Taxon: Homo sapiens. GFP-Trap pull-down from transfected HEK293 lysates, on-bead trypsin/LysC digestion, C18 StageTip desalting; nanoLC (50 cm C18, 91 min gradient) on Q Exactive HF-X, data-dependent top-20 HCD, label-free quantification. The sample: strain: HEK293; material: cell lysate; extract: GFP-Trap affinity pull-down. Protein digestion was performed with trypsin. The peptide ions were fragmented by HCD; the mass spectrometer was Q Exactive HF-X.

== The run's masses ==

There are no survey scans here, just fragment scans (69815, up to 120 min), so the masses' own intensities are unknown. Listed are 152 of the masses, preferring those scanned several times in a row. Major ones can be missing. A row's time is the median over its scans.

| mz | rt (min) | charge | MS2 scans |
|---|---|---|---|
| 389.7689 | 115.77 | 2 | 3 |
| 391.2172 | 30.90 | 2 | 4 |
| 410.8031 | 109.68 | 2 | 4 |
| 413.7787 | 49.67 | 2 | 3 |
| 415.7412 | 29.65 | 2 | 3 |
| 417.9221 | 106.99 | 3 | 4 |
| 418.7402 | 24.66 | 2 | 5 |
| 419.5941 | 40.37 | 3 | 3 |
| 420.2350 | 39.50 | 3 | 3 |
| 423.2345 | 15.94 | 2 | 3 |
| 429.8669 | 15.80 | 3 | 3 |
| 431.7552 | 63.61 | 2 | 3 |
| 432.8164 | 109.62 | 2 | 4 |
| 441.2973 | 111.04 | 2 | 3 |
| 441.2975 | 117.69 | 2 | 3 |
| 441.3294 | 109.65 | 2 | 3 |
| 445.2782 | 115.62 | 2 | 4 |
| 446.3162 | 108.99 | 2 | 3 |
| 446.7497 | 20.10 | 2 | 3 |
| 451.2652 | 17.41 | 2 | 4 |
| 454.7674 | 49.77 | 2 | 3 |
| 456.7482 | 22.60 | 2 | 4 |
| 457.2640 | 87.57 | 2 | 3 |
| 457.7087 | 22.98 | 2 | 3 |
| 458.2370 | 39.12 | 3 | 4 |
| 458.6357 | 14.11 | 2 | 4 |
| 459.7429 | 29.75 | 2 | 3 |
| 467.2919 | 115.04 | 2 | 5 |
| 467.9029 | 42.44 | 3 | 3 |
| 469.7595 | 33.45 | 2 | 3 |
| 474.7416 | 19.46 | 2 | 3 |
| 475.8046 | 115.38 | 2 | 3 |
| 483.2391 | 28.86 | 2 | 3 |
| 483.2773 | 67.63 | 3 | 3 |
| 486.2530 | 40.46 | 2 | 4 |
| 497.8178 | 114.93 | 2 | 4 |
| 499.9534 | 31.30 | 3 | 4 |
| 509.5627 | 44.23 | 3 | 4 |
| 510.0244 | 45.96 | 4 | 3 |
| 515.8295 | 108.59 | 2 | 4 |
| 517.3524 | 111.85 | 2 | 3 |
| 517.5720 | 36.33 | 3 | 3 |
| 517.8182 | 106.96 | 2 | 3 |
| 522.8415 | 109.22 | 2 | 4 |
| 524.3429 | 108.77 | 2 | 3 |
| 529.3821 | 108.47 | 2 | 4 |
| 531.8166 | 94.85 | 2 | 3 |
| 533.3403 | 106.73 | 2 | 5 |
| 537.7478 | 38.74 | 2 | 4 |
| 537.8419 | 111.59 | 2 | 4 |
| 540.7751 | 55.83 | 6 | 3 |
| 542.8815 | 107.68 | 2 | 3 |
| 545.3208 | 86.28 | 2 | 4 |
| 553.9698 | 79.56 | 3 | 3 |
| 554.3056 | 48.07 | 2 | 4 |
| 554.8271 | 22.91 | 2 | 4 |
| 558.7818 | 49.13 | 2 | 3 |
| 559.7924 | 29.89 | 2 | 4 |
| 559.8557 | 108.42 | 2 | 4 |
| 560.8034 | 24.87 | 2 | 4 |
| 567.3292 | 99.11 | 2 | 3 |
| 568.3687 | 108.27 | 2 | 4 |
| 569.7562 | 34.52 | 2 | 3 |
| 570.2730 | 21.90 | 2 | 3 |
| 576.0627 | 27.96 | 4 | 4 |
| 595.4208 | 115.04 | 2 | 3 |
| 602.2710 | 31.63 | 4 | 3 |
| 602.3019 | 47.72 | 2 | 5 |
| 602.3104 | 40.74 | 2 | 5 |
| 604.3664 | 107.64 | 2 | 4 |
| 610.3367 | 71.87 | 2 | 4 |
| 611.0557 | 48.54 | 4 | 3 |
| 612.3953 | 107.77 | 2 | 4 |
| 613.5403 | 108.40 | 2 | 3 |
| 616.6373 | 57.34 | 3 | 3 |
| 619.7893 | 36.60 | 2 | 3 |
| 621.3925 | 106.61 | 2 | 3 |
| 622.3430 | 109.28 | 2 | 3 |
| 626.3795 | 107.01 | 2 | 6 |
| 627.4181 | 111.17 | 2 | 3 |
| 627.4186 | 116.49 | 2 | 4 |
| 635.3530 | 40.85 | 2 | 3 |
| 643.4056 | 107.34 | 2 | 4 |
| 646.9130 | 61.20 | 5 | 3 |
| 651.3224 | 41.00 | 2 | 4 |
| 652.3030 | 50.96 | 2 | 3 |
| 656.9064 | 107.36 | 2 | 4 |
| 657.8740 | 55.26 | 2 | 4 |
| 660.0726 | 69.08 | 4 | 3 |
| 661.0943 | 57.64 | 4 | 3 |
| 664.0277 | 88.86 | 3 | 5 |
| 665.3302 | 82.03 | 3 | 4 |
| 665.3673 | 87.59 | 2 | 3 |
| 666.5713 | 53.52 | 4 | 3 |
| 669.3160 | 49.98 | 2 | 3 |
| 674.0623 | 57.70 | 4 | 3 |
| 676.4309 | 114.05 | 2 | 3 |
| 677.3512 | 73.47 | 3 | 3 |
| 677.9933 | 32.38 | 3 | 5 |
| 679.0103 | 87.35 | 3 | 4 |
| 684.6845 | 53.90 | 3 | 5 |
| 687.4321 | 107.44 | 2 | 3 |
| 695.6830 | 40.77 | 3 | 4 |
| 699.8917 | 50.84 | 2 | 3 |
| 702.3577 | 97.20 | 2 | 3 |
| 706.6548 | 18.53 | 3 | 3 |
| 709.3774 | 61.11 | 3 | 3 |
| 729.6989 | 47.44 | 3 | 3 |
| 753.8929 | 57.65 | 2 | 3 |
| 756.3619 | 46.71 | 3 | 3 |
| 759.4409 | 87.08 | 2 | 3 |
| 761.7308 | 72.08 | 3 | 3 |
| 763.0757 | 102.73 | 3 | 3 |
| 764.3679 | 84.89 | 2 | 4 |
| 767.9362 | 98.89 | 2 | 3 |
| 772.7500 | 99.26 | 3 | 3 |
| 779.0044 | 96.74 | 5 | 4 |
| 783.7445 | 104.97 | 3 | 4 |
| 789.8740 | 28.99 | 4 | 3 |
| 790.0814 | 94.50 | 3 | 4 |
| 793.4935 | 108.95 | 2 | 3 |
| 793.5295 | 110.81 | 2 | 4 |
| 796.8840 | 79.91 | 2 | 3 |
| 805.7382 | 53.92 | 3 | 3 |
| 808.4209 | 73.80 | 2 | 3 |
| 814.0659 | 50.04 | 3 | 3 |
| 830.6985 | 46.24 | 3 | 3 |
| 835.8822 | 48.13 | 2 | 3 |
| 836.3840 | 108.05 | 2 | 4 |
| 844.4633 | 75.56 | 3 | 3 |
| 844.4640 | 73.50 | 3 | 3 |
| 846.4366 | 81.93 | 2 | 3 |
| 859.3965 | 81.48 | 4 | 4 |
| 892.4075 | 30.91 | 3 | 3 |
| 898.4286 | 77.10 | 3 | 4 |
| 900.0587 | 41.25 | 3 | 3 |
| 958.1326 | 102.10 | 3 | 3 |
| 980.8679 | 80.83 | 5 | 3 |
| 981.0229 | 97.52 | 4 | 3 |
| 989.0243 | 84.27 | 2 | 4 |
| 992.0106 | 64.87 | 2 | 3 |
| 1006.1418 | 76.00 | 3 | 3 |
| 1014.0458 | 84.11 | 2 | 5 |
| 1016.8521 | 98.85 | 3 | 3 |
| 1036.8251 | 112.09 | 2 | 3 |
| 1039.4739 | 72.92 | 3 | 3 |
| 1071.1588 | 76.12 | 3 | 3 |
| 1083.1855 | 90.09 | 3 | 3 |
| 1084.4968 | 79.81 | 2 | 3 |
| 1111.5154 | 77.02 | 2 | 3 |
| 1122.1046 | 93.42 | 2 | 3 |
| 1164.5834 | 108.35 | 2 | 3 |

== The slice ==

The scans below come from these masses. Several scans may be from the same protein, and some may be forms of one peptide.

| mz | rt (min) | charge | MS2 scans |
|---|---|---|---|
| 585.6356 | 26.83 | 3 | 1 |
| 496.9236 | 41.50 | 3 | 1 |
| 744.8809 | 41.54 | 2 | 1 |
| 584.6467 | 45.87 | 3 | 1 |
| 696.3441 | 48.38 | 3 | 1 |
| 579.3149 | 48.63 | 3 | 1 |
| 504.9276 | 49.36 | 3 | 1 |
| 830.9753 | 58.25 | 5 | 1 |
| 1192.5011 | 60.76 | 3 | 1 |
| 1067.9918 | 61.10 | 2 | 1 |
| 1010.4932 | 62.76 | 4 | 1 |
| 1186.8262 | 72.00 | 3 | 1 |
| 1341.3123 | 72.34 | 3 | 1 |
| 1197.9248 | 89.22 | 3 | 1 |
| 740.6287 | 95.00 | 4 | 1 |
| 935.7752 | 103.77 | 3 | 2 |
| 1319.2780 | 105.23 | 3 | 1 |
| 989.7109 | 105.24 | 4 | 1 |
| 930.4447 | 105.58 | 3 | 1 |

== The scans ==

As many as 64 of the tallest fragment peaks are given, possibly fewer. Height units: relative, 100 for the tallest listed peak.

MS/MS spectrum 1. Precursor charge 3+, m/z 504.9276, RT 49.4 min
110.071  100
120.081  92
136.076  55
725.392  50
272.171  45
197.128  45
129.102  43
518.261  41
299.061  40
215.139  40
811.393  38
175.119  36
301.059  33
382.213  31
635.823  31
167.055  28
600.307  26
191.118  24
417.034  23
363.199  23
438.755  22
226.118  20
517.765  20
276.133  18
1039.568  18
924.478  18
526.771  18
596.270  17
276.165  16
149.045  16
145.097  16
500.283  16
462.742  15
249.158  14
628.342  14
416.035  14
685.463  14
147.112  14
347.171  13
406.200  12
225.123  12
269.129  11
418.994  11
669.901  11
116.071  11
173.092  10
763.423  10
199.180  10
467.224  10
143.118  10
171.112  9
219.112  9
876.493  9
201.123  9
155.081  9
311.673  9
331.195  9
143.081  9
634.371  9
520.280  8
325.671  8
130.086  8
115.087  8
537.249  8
Peak assignments:
imm. F: 120.081
imm. Y: 136.076
y1: 175.119
a2: 215.139
b2-H2O: 225.123
int. AFQ: 347.171
y6^2: 406.200
y7^2: 462.742
y3: 467.224
y8-H2O^2: 517.765
y8-NH3^2: 518.261
y8^2: 526.771
y4: 596.270
y9^2: 600.307
y10^2: 635.823
y6: 811.393
y7: 924.478
Assignment: ELAFQISKEYER
Estimated confidence: 99%
Alternative assignments: nothing close
Another precursor seems to contribute: ARDHGLLIYHIPQVEPR/4 at m/z 504.28, with y2 272.171, y4 500.283, b5 537.249, y5 628.342, y6 725.392, b7 763.423, b9 1039.568

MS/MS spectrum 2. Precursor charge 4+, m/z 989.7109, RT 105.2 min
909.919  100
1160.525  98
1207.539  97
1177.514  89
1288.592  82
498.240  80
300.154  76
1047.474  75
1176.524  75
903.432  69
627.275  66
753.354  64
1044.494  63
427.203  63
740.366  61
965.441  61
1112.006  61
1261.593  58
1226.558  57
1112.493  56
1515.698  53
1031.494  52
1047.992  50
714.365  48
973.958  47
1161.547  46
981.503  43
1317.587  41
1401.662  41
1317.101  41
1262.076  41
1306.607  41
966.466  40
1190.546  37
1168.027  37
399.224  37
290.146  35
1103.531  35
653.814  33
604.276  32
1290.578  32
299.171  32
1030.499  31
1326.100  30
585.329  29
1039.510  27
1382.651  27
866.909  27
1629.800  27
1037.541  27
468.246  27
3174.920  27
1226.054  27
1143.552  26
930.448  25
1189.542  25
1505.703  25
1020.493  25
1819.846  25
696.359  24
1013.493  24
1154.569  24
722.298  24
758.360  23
Peak assignments:
y2: 290.146
int. VQA: 299.171
b3: 300.154
b4: 399.224
y3: 427.203
b5-H2O: 468.246
y4: 498.240
b6: 585.329
y5: 627.275
b7-H2O: 696.359
b7: 714.365
y6: 740.366
y12^2: 758.360
y7: 903.432
y15^2: 909.919
b9: 930.448
y16-NH3^2: 965.441
y16^2: 973.958
y8-H2O: 1013.493
y8: 1031.494
b10: 1044.494
y17^2: 1047.474
y18^2: 1112.006
y9: 1160.525
y19-NH3^2: 1168.027
y19^2: 1176.524
b11-H2O: 1189.542
b11-H2O isotope: 1190.546
b11: 1207.539
y20^2: 1226.054
y20^2 isotope: 1226.558
y21^2: 1261.593
y10: 1288.592
b12: 1306.607
y22-NH3^2: 1317.101
y11: 1401.662
b14: 1505.703
y12: 1515.698
y31-H2O^2: 1819.846
Assignment: LGEVSVESENYVQAVEEFQSCLNLQEQYLEAHDR
Estimated confidence: 99%
Alternative assignments: nothing close

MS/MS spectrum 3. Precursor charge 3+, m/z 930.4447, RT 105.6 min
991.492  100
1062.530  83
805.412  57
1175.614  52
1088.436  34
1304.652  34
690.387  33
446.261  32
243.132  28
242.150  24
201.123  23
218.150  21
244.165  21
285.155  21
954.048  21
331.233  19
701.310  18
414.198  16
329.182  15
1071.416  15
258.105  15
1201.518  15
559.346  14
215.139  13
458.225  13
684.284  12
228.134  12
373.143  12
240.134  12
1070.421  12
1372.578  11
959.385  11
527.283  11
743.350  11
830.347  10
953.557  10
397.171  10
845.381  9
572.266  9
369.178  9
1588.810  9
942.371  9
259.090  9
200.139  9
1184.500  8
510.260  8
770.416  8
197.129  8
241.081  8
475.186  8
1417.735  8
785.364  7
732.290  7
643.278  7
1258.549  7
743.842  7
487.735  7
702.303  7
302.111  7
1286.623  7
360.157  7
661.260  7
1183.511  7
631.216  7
Peak assignments:
y2-H2O: 200.139
b2: 201.123
int. EI-CO: 215.139
y2: 218.150
int. NL: 228.134
int. EE-H2O: 241.081
int. LQ: 242.150
int. EI: 243.132
int. EE: 259.090
int. IGN: 285.155
int. WD: 302.111
b3: 329.182
y3: 331.233
int. DML: 360.157
int. EIGN: 414.198
y4: 446.261
b4: 458.225
int. DMLD: 475.186
y8-NH3^2: 487.735
y5: 559.346
b5: 572.266
b6-NH3: 684.284
y6: 690.387
b6: 701.310
y7: 805.412
b7: 830.347
b8-NH3: 942.371
b8: 959.385
y8: 991.492
y9: 1062.530
b9-H2O: 1070.421
b9-NH3: 1071.416
b9: 1088.436
y10: 1175.614
b10-H2O: 1183.511
b10-NH3: 1184.500
b10: 1201.518
b11: 1258.549
y11: 1304.652
b12: 1372.578
y12: 1417.735
y14: 1588.810
Assignment: SLQENEEEEIGNLELAWDMLDLAK
Estimated confidence: 99%
Alternative assignments: nothing close

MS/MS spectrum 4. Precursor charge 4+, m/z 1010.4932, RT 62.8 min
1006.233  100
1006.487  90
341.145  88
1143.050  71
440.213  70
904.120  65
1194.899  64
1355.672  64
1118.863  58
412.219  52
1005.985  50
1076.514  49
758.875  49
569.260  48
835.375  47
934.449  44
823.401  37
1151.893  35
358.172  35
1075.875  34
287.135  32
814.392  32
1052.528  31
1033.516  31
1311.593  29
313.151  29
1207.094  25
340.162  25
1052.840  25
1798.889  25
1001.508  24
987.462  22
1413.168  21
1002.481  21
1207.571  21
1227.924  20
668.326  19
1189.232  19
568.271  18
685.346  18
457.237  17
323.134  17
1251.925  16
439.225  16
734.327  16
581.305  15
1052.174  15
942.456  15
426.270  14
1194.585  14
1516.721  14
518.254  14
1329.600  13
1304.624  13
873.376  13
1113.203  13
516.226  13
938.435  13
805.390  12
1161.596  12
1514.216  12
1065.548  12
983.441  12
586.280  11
Peak assignments:
b3: 287.135
b4-H2O: 340.162
b4-NH3: 341.145
b4: 358.172
int. PTVK: 426.270
b5-H2O: 439.225
b5-NH3: 440.213
b5: 457.237
y5: 518.254
b6-H2O: 568.271
b6-NH3: 569.260
y11^2: 581.305
b6: 586.280
b7-NH3: 668.326
b7: 685.346
y7: 734.327
y14^2: 758.875
b8: 814.392
y15^2: 823.401
y8: 835.375
y26^3: 904.120
y9: 934.449
y27^3: 942.456
y19^2: 987.462
prec-H2O^4: 1005.985
prec-NH3^4: 1006.233
prec-NH3^4 isotope: 1006.487
y10: 1033.516
y30^3: 1052.174
y31^3: 1075.875
y32^3: 1118.863
y22^2: 1143.050
y33^3: 1151.893
y11: 1161.596
y34^3: 1194.899
y23^2: 1207.094
y35^3: 1227.924
b13-H2O: 1311.593
b13: 1329.600
y26^2: 1355.672
y27^2: 1413.168
y14: 1516.721
Assignment: QGTAVEVEAESLDPTVKPVDVGGDEPEEKVVTSENEAGK
Estimated confidence: 99%
Alternative assignments: nothing close

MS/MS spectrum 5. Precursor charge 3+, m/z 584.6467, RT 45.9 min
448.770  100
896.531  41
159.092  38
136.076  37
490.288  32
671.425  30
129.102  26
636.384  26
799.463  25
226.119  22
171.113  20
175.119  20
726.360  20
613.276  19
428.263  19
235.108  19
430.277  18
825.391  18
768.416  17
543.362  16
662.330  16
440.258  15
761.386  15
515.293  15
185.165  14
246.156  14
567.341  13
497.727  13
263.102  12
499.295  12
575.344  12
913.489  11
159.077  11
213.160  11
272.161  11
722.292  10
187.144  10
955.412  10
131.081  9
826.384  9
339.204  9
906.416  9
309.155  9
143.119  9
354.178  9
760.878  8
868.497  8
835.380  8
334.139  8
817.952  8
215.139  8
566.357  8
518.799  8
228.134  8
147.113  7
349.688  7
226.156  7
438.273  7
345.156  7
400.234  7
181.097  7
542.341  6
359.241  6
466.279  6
Peak assignments:
y1-H2O: 129.102
imm. Y: 136.076
y1: 147.113
y3: 466.279
b5: 613.276
y5: 636.384
b6: 726.360
y7: 913.489
Assignment: M(+15.99)THNLLLNYGLYRK
Estimated confidence: 90%
Alternative assignments: nothing close
Another precursor seems to contribute: SAWYM(+15.99)GPVSR/2 at m/z 585.27, with b2 159.077, y1 175.119, b3 345.156, y5 515.293, y6 662.330, y7 825.391

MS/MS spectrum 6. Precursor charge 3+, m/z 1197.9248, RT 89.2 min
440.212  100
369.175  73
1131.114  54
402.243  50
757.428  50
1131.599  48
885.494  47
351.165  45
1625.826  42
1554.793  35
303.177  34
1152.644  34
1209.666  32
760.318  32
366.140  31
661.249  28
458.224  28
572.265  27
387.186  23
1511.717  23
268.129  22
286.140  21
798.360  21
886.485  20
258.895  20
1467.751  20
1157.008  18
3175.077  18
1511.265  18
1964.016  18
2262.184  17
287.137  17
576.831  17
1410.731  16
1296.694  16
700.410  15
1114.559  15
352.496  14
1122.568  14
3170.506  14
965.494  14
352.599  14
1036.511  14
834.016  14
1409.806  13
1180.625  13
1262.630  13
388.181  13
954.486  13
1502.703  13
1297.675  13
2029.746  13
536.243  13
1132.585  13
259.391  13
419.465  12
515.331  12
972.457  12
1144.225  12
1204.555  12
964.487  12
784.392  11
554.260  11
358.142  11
Peak assignments:
b3-H2O: 268.129
b3: 286.140
y2: 303.177
int. PEM: 358.142
b4-H2O: 369.175
b4: 387.186
int. TTAN: 388.181
y3: 402.243
b5-H2O: 440.212
b5: 458.224
y4: 515.331
b6-H2O: 554.260
b6: 572.265
y12^2: 576.831
int. PEMTSD: 661.249
y7: 700.410
y8: 757.428
b8: 798.360
y9: 885.494
y25^2: 1131.114
y12: 1152.644
y26^2: 1180.625
y13: 1209.666
y14: 1296.694
y15: 1410.731
y16: 1467.751
y17: 1554.793
y18: 1625.826
y22: 1964.016
Assignment: (+42.01)-AATTANPEMTSDVPSLGPAIASGNSGPGIQGGGAIVQR
Estimated confidence: 99%
Alternative assignments: nothing close

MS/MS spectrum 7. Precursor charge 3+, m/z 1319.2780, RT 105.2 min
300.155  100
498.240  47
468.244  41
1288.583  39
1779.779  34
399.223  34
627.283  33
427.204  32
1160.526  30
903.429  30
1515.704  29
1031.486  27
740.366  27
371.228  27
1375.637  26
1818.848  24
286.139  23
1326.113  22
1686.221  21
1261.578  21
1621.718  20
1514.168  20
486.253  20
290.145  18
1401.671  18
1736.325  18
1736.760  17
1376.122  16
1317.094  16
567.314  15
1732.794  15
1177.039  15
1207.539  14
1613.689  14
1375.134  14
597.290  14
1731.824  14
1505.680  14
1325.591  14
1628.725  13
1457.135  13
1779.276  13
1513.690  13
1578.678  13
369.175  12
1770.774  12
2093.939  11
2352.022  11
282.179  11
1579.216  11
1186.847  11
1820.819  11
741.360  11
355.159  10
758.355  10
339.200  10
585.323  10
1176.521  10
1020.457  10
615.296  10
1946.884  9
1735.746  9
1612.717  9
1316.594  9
The same neutral mass as scan 2, in a different charge state and at about the same time. The peaks in common include that scan's y8, y9, y10, y11, y12, y12^2, y19^2 and y21^2.
Peak assignments:
int. GEV: 286.139
y2: 290.145
b3: 300.155
a4: 371.228
b4: 399.223
y3: 427.204
b5-H2O: 468.244
b5: 486.253
y4: 498.240
b6-H2O: 567.314
b6: 585.323
y5: 627.283
y6: 740.366
y12^2: 758.355
y7: 903.429
y8: 1031.486
y9: 1160.526
y19^2: 1176.521
b11: 1207.539
y21^2: 1261.578
y10: 1288.583
y22-H2O^2: 1316.594
y22-NH3^2: 1317.094
y22^2: 1325.591
y23^2: 1375.134
y23^2 isotope: 1375.637
y11: 1401.671
y25^2: 1513.690
y12: 1515.704
y27-H2O^2: 1612.717
y27^2: 1621.718
y14: 1731.824
y30-NH3^2: 1770.774
y30^2: 1779.276
y30^2 isotope: 1779.779
y15: 1818.848
y16: 1946.884
y17: 2093.939
y19: 2352.022
Assignment: LGEVSVESENYVQAVEEFQSCLNLQEQYLEAHDR
Estimated confidence: 99%
Alternative assignments: nothing close

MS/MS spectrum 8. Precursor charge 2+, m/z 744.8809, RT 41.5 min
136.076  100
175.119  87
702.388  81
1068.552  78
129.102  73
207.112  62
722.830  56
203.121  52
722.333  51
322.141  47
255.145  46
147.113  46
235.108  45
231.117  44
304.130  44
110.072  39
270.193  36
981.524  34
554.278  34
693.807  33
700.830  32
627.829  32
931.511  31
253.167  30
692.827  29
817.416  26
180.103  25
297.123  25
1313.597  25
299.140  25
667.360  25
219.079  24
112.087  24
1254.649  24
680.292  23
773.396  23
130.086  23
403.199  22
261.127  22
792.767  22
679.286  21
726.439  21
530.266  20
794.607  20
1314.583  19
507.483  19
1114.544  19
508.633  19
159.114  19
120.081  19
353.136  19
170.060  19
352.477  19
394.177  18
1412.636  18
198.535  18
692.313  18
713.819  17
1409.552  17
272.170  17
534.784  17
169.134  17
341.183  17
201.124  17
Peak assignments:
imm. H: 110.072
imm. R-NH3: 112.087
imm. F: 120.081
y1: 175.119
a2: 207.112
b2: 235.108
b3-H2O: 304.130
b3: 322.141
b4-H2O: 403.199
y9^2: 534.784
y4: 554.278
y11^2: 627.829
y5: 667.360
y8: 981.524
y9: 1068.552
y11: 1254.649
Assignment: SFSVSSNLINHQR
Estimated confidence: 99%
Alternative assignments: nothing close

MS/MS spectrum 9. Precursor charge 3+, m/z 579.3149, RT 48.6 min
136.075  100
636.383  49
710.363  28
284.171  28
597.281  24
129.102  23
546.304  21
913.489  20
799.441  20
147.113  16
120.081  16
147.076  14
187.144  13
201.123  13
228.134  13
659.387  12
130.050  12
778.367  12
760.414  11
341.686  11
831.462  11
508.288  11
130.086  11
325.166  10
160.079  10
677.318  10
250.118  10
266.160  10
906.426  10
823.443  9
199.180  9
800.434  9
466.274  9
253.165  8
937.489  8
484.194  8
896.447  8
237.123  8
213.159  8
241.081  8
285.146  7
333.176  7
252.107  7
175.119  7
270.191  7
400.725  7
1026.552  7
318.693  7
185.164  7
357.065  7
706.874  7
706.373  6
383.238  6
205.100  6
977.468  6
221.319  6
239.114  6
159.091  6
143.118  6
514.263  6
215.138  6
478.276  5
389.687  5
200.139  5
Compared with scan 5, this peptide measures about 16.00 Da lighter. The peaks in common include scan 5's y1, y3, y5 and y7. Shifted by that mass: scan 5's b5 to 597.281, b6 to 710.363.
Peak assignments:
y1-H2O: 129.102
y1-NH3: 130.086
imm. Y: 136.075
y1: 147.113
int. NL-CO: 200.139
a2: 205.100
int. NL: 228.134
int. TH: 239.114
int. HN: 252.107
y5^2: 318.693
y3: 466.274
int. HNLL: 478.276
b4: 484.194
b5: 597.281
y5: 636.383
b6: 710.363
y6: 799.441
b7: 823.443
y7-NH3: 896.447
y7: 913.489
b8: 937.489
Assignment: MTHNLLLNYGLYRK
Estimated confidence: 99%
Alternative assignments: nothing close

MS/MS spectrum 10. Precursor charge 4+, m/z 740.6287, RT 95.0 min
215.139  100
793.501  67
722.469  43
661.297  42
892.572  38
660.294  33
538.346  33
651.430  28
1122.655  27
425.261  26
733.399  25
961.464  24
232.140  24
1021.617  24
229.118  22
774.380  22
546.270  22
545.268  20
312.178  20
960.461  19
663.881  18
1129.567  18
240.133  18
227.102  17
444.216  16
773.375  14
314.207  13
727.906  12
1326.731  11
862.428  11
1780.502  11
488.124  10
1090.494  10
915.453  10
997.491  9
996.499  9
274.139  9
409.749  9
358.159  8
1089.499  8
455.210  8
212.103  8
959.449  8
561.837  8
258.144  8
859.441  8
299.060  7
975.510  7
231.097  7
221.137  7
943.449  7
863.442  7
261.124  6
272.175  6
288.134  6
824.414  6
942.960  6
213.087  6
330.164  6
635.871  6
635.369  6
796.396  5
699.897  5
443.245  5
Peak assignments:
int. TE-H2O: 213.087
b2: 215.139
int. PE: 227.102
int. VE: 229.118
int. TE: 231.097
int. EK-H2O: 240.133
int. EK: 258.144
int. PY: 261.124
y2: 312.178
b3: 314.207
int. TEV: 330.164
int. VEE: 358.159
y3: 425.261
b4: 443.245
y4: 538.346
y10^2: 561.837
y11^2: 635.369
y11^2 isotope: 635.871
y5: 651.430
y12^2: 663.881
y6: 722.469
y14^2: 727.906
y7: 793.501
y8: 892.572
y9: 1021.617
y10: 1122.655
Assignment: TLVEEKPYLCPECGAGFTEVAALLLHR
Estimated confidence: 99%
Alternative assignments: nothing close

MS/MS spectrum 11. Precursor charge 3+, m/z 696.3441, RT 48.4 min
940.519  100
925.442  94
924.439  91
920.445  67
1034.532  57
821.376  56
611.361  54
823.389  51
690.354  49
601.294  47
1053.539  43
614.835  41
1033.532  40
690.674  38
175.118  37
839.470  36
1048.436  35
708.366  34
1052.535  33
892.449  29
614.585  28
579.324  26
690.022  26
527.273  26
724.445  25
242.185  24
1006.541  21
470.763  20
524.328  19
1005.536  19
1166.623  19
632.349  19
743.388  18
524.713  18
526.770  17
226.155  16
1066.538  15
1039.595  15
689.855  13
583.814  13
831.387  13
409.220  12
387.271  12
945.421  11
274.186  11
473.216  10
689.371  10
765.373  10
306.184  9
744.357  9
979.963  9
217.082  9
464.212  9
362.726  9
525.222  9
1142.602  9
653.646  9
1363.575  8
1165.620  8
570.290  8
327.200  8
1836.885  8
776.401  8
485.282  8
Peak assignments:
y1: 175.118
b2: 226.155
y2: 274.186
y5^2: 306.184
b3: 327.200
y6^2: 362.726
y3: 387.271
b10-H2O^2: 464.212
y8^2: 470.763
b10^2: 473.216
y4: 524.328
b6: 570.290
y5: 611.361
y19^3: 653.646
prec-NH3^3: 690.674
y6: 724.445
b8: 744.357
b9: 831.387
y7: 839.470
y8: 940.519
b10: 945.421
y19^2: 979.963
y9: 1039.595
b11: 1048.436
y10: 1142.602
b14: 1363.575
Assignment: KPTDGASSSNCVTDISHLVR
Estimated confidence: 99%
Alternative assignments: nothing close
Another precursor seems to contribute: RLSEDYGVLKTDEGIAYR/3 at m/z 695.69, with y3 409.220, y5 579.324, b5 601.294, y6 708.366, b7 821.376, y7 823.389, b8 920.445, y8 924.439, b9 1033.532, y9 1052.535, y10 1165.620

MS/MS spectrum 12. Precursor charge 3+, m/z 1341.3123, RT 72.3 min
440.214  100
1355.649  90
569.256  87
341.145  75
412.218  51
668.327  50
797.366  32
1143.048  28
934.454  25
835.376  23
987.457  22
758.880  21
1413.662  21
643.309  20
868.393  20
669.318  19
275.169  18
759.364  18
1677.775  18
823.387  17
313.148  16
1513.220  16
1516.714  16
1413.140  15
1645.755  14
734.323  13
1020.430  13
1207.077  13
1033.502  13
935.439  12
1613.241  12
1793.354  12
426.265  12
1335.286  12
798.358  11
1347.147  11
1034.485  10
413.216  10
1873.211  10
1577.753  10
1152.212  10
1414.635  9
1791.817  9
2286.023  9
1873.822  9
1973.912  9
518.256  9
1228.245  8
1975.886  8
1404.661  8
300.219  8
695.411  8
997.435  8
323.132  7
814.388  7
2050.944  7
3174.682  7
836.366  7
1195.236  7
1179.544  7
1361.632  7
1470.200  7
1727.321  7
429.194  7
Against scan 4, this peptide measures about 17.03 Da lighter. The peaks in common include that scan's y10, y14, y14^2, y15^2, y19^2, y22^2, y23^2 and y26^2. Shifted by that mass: scan 4's b4 to 341.145, b5 to 440.214, b6 to 569.256, b7 to 668.327, b8 to 797.366.
Peak assignments:
y3: 275.169
a4: 313.148
b4-H2O: 323.132
b4: 341.145
a5: 412.218
int. PTVK: 426.265
int. EVEA: 429.194
b5: 440.214
y5: 518.256
b6: 569.256
b7: 668.327
y7: 734.323
y14^2: 758.880
b8: 797.366
y15-H2O^2: 814.388
y15^2: 823.387
y8: 835.376
b9: 868.393
y9: 934.454
y19^2: 987.457
b10: 997.435
y10: 1033.502
y22^2: 1143.048
b12-H2O: 1179.544
y23^2: 1207.077
prec-H2O^3: 1335.286
y26-NH3^2: 1347.147
y26^2: 1355.649
y27-NH3^2: 1404.661
y29^2: 1513.220
y14: 1516.714
y30^2: 1577.753
y31^2: 1613.241
y15: 1645.755
y32^2: 1677.775
y33^2: 1727.321
y34^2: 1791.817
y19: 1973.912
Assignment: (-17.03)-QGTAVEVEAESLDPTVKPVDVGGDEPEEKVVTSENEAGK
Estimated confidence: 99%
Alternative assignments: nothing close

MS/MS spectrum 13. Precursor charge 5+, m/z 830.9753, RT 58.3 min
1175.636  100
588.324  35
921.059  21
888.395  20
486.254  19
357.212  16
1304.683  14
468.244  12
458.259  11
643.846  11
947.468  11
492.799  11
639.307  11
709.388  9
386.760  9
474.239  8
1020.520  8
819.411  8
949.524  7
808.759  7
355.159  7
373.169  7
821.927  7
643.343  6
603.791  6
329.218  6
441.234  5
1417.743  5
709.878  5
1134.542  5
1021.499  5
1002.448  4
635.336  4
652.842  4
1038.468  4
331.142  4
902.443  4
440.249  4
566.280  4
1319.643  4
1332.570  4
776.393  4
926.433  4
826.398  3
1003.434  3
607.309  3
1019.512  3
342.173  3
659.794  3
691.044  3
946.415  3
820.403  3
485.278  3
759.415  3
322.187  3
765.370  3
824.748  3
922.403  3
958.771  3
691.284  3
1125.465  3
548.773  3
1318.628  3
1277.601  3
Peak assignments:
int. MQA: 331.142
y6^2: 386.760
b9^2: 474.239
y8^2: 492.799
b5: 566.280
b11^2: 603.791
b12^2: 639.307
y11^2: 643.343
y13^2: 765.370
b8: 819.411
y24^3: 921.059
b9: 947.468
y25^3: 958.771
prec^4: 1038.468
y19^2: 1125.465
b12: 1277.601
y23^2: 1332.570
Assignment: M(+15.99)LPHAPGVQMQAIPEDAVHEDS(+79.97)GDEDGEDPDKRISIR
Estimated confidence: 75%
Alternative assignments: another sequence or form (25%)

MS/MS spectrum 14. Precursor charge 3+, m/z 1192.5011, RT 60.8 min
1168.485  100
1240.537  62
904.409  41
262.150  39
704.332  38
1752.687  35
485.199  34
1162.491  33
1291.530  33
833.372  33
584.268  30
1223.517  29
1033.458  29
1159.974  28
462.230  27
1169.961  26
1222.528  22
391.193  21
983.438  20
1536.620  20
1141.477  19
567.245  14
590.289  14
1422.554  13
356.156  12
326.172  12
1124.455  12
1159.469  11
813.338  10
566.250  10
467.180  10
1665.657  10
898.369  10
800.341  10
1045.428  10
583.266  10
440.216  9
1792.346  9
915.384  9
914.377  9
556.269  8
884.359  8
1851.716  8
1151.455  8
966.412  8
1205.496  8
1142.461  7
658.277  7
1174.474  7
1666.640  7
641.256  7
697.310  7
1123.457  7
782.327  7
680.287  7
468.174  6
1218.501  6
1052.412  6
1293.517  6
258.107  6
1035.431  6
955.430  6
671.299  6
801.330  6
Peak assignments:
b2: 258.107
y2: 262.150
int. PEV: 326.172
int. PSGN: 356.156
y3: 391.193
y4: 462.230
b4-NH3: 467.180
int. PSGNE: 485.199
b5-NH3: 566.250
b5: 583.266
int. PSGNEV: 584.268
y5: 590.289
b6-NH3: 680.287
b6: 697.310
y6: 704.332
y7: 833.372
y8: 904.409
y9: 1033.458
b11-H2O: 1052.412
b12-H2O: 1123.457
b12-NH3: 1124.455
b12: 1141.477
y21-H2O^2: 1159.469
y21-NH3^2: 1159.974
y10: 1162.491
y21^2: 1168.485
b13-H2O: 1222.528
b13-NH3: 1223.517
b13: 1240.537
y11: 1291.530
y12: 1422.554
y13: 1536.620
y14: 1665.657
y15: 1752.687
Assignment: QEPEVNGGSGDAVPSGNEVSENMEEEAENQAESR
Estimated confidence: 99%
Alternative assignments: nothing close

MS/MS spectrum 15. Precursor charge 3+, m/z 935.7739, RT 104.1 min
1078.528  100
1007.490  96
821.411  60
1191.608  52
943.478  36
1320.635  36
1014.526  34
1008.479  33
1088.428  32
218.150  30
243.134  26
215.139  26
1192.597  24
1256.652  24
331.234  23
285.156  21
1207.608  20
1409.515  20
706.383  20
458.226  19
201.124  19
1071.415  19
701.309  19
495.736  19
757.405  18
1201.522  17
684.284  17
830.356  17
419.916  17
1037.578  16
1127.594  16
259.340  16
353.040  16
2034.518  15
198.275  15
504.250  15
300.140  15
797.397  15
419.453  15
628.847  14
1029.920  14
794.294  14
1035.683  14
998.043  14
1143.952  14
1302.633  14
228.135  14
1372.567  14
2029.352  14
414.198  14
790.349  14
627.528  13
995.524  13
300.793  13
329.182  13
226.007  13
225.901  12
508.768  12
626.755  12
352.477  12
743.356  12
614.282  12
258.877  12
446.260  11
Relative to scan 3, the neutral mass is about 15.99 Da heavier. Recurring here: that scan's b6, b7, b9, b10, b12, y2, y3 and y4. Shifted by that mass: scan 3's y6 to 706.383, y7 to 821.411, y8 to 1007.490, y9 to 1078.528, y10 to 1191.608.
Peak assignments:
b2: 201.124
int. EI-CO: 215.139
y2: 218.150
int. NL: 228.135
int. EI: 243.134
int. IGN: 285.156
b3: 329.182
y3: 331.234
int. EIGN: 414.198
y4: 446.260
b4: 458.226
y8-NH3^2: 495.736
y8^2: 504.250
b6-NH3: 684.284
b6: 701.309
y6: 706.383
y7-CH4SO: 757.405
y7: 821.411
b7: 830.356
y8: 1007.490
y9-CH4SO: 1014.526
b9-NH3: 1071.415
y9: 1078.528
b9: 1088.428
y10: 1191.608
b10: 1201.522
y11-CH4SO: 1256.652
y11-H2O: 1302.633
y11: 1320.635
b12: 1372.567
Assignment: SLQENEEEEIGNLELAWDM(+15.99)LDLAK
Estimated confidence: 99%
Alternative assignments: nothing close

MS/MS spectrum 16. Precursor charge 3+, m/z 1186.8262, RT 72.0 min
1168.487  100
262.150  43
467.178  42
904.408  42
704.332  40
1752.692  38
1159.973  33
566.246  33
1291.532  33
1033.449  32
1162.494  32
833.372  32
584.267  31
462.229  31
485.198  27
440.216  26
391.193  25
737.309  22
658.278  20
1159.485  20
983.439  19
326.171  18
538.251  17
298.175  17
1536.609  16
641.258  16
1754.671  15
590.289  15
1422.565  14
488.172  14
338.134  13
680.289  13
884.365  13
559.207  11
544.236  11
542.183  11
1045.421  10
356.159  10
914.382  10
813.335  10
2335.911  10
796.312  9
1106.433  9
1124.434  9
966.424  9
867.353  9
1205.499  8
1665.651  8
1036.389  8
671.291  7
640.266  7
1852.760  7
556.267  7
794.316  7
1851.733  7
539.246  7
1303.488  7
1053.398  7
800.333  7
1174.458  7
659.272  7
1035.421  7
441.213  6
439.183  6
Against scan 14, the neutral mass is about 17.02 Da lighter. Recurring here: that scan's y9, y10, y11, y12, y13, y14, y15 and y21^2. Moved by the same mass: scan 14's b5 to 566.246, b6 to 680.289, b12 to 1124.434.
Peak assignments:
y2: 262.150
int. PEV: 326.171
b3: 338.134
y3: 391.193
a4: 439.183
int. PEVN: 440.216
y4: 462.229
b4: 467.178
int. PSGNE: 485.198
a5: 538.251
b5: 566.246
int. PSGNEV: 584.267
y5: 590.289
b6: 680.289
y6: 704.332
b7: 737.309
b8: 794.316
y7: 833.372
y8: 904.408
y9: 1033.449
b11-NH3: 1036.389
b11: 1053.398
b12-H2O: 1106.433
b12: 1124.434
y21-H2O^2: 1159.485
y21-NH3^2: 1159.973
y10: 1162.494
y21^2: 1168.487
b13-H2O: 1205.499
y11: 1291.532
y12: 1422.565
y13: 1536.609
y14: 1665.651
y15: 1752.692
y16: 1851.733
Assignment: (-17.03)-QEPEVNGGSGDAVPSGNEVSENMEEEAENQAESR
Estimated confidence: 99%
Alternative assignments: nothing close

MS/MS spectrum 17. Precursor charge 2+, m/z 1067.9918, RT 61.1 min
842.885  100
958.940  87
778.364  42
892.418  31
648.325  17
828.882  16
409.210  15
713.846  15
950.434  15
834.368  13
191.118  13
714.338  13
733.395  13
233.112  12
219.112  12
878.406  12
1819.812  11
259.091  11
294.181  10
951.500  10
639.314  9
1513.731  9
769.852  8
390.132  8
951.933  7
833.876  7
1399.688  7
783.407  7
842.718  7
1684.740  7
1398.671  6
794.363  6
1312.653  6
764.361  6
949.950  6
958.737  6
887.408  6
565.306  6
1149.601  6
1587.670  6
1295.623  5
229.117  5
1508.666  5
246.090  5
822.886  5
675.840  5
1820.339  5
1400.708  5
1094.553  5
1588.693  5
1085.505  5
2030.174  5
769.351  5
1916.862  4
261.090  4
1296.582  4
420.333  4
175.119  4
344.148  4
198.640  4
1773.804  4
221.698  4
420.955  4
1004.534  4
Peak assignments:
a2: 191.118
b2: 219.112
y2: 233.112
int. PPV: 294.181
y3-H2O: 344.148
int. MEE: 390.132
int. PPVDR: 565.306
b12-NH3^2: 648.325
b7: 783.407
b15^2: 822.886
b16-H2O^2: 878.406
b16^2: 887.408
y17-NH3^2: 950.434
b9: 951.500
b17^2: 951.933
y17^2: 958.940
b11: 1149.601
b12-NH3: 1295.623
b12: 1312.653
b13: 1399.688
y13: 1508.666
b14: 1513.731
b16: 1773.804
y16: 1819.812
y17: 1916.862
Assignment: FAPPVDRPAPTYSNMEEVD
Estimated confidence: 99%
Alternative assignments: nothing close

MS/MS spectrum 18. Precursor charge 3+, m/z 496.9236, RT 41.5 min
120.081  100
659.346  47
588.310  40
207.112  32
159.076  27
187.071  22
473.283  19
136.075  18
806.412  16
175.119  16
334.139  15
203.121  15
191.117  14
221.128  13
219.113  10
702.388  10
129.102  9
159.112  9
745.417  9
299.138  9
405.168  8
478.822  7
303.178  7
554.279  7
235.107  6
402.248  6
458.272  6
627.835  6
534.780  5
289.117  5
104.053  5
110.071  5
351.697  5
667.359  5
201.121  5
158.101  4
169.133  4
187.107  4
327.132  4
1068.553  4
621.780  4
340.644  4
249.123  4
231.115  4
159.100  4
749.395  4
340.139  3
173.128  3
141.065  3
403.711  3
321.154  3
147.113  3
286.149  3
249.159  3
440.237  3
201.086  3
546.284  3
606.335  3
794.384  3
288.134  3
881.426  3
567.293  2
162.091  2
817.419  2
The same neutral mass as scan 8, in a different charge state and at about the same time. Shared peaks include that scan's b2, y1, y4, y5, y9, y9^2 and y11^2.
Peak assignments:
imm. H: 110.071
imm. F: 120.081
y1: 175.119
a2: 207.112
b2: 235.107
y2-NH3: 286.149
y2: 303.178
y3: 440.237
y9^2: 534.780
y4: 554.279
y11^2: 627.835
y5: 667.359
y9: 1068.553
Assignment: SFSVSSNLINHQR
Estimated confidence: 99%
Alternative assignments: nothing close
Another precursor seems to contribute: DAFADAVQR/2 at m/z 496.74, with b2 187.071, b3 334.139, y3 402.248, y4 473.283, y5 588.310, y6 659.346, y7 806.412

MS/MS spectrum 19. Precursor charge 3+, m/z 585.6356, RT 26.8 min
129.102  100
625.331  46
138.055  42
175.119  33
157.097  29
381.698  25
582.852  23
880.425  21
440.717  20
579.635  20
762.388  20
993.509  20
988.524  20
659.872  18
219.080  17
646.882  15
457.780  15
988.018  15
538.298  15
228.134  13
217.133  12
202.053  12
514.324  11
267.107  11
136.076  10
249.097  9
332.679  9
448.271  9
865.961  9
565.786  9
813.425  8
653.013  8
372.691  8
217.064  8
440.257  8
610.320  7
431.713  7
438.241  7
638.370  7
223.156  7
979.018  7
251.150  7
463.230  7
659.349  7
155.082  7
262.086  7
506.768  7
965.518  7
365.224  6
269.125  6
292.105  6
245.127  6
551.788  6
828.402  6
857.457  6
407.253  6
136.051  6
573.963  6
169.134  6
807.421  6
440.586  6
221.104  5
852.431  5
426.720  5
Peak assignments:
imm. Y: 136.076
y1: 175.119
y2-NH3: 245.127
b5^2: 332.679
y6-H2O^2: 372.691
y6^2: 381.698
b3: 407.253
b7-H2O^2: 431.713
y7^2: 438.241
b7^2: 440.717
y4: 538.298
b9^2: 565.786
prec-H2O^3: 579.635
y5: 625.331
y6: 762.388
a7: 852.431
y7-H2O: 857.457
b7: 880.425
a8: 965.518
b8: 993.509
Assignment: RIHQESELHSYLSR
Estimated confidence: 99%
Alternative assignments: nothing close

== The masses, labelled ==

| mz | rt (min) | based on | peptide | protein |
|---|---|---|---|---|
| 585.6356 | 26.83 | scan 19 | RIHQESELHSYLSR | STUB1 |
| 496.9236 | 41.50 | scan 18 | SFSVSSNLINHQR | ZNF629 |
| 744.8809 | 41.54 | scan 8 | SFSVSSNLINHQR | ZNF629 |
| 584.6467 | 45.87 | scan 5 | M(+15.99)THNLLLNYGLYRK | HDAC2 (or a close relative) |
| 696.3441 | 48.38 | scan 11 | KPTDGASSSNCVTDISHLVR | NASP |
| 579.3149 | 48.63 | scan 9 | MTHNLLLNYGLYRK | HDAC2 (or a close relative) |
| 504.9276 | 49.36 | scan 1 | ELAFQISKEYER | DDX39A (or a close relative) |
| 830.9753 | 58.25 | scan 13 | M(+15.99)LPHAPGVQMQAIPEDAVHEDS(+79.97)GDEDGEDPDKRISIR (uncertain) | HDAC2, if the peptide is right |
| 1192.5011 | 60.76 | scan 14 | QEPEVNGGSGDAVPSGNEVSENMEEEAENQAESR | NASP |
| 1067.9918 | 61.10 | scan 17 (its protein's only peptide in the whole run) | FAPPVDRPAPTYSNMEEVD | USP19 (or a close relative) (rests on one peptide) |
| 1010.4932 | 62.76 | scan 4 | QGTAVEVEAESLDPTVKPVDVGGDEPEEKVVTSENEAGK | NASP |
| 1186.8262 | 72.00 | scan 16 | (-17.03)-QEPEVNGGSGDAVPSGNEVSENMEEEAENQAESR | NASP |
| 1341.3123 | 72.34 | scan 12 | (-17.03)-QGTAVEVEAESLDPTVKPVDVGGDEPEEKVVTSENEAGK | NASP |
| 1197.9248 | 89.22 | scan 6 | (+42.01)-AATTANPEMTSDVPSLGPAIASGNSGPGIQGGGAIVQR | ARNT |
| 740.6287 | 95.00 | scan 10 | TLVEEKPYLCPECGAGFTEVAALLLHR | ZNF629 |
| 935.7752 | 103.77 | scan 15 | SLQENEEEEIGNLELAWDM(+15.99)LDLAK | NASP |
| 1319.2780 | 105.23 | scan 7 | LGEVSVESENYVQAVEEFQSCLNLQEQYLEAHDR | NASP |
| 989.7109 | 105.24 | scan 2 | LGEVSVESENYVQAVEEFQSCLNLQEQYLEAHDR | NASP |
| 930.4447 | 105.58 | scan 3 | SLQENEEEEIGNLELAWDMLDLAK | NASP |

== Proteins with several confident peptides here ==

- Scans 2, 3, 4, 7, 11, 12, 14, 15 and 16: 5 peptides of Nuclear autoantigenic sperm protein (NASP, P49321). These scans cover residues 289-327, 503-526, 548-581, 698-717 and 737-770 of its 788 residues.
- Scans 8, 10 and 18: 2 peptides of Zinc finger protein 629 (ZNF629, Q9UEG4). These scans cover residues 410-422 and 835-861 of its 869 residues.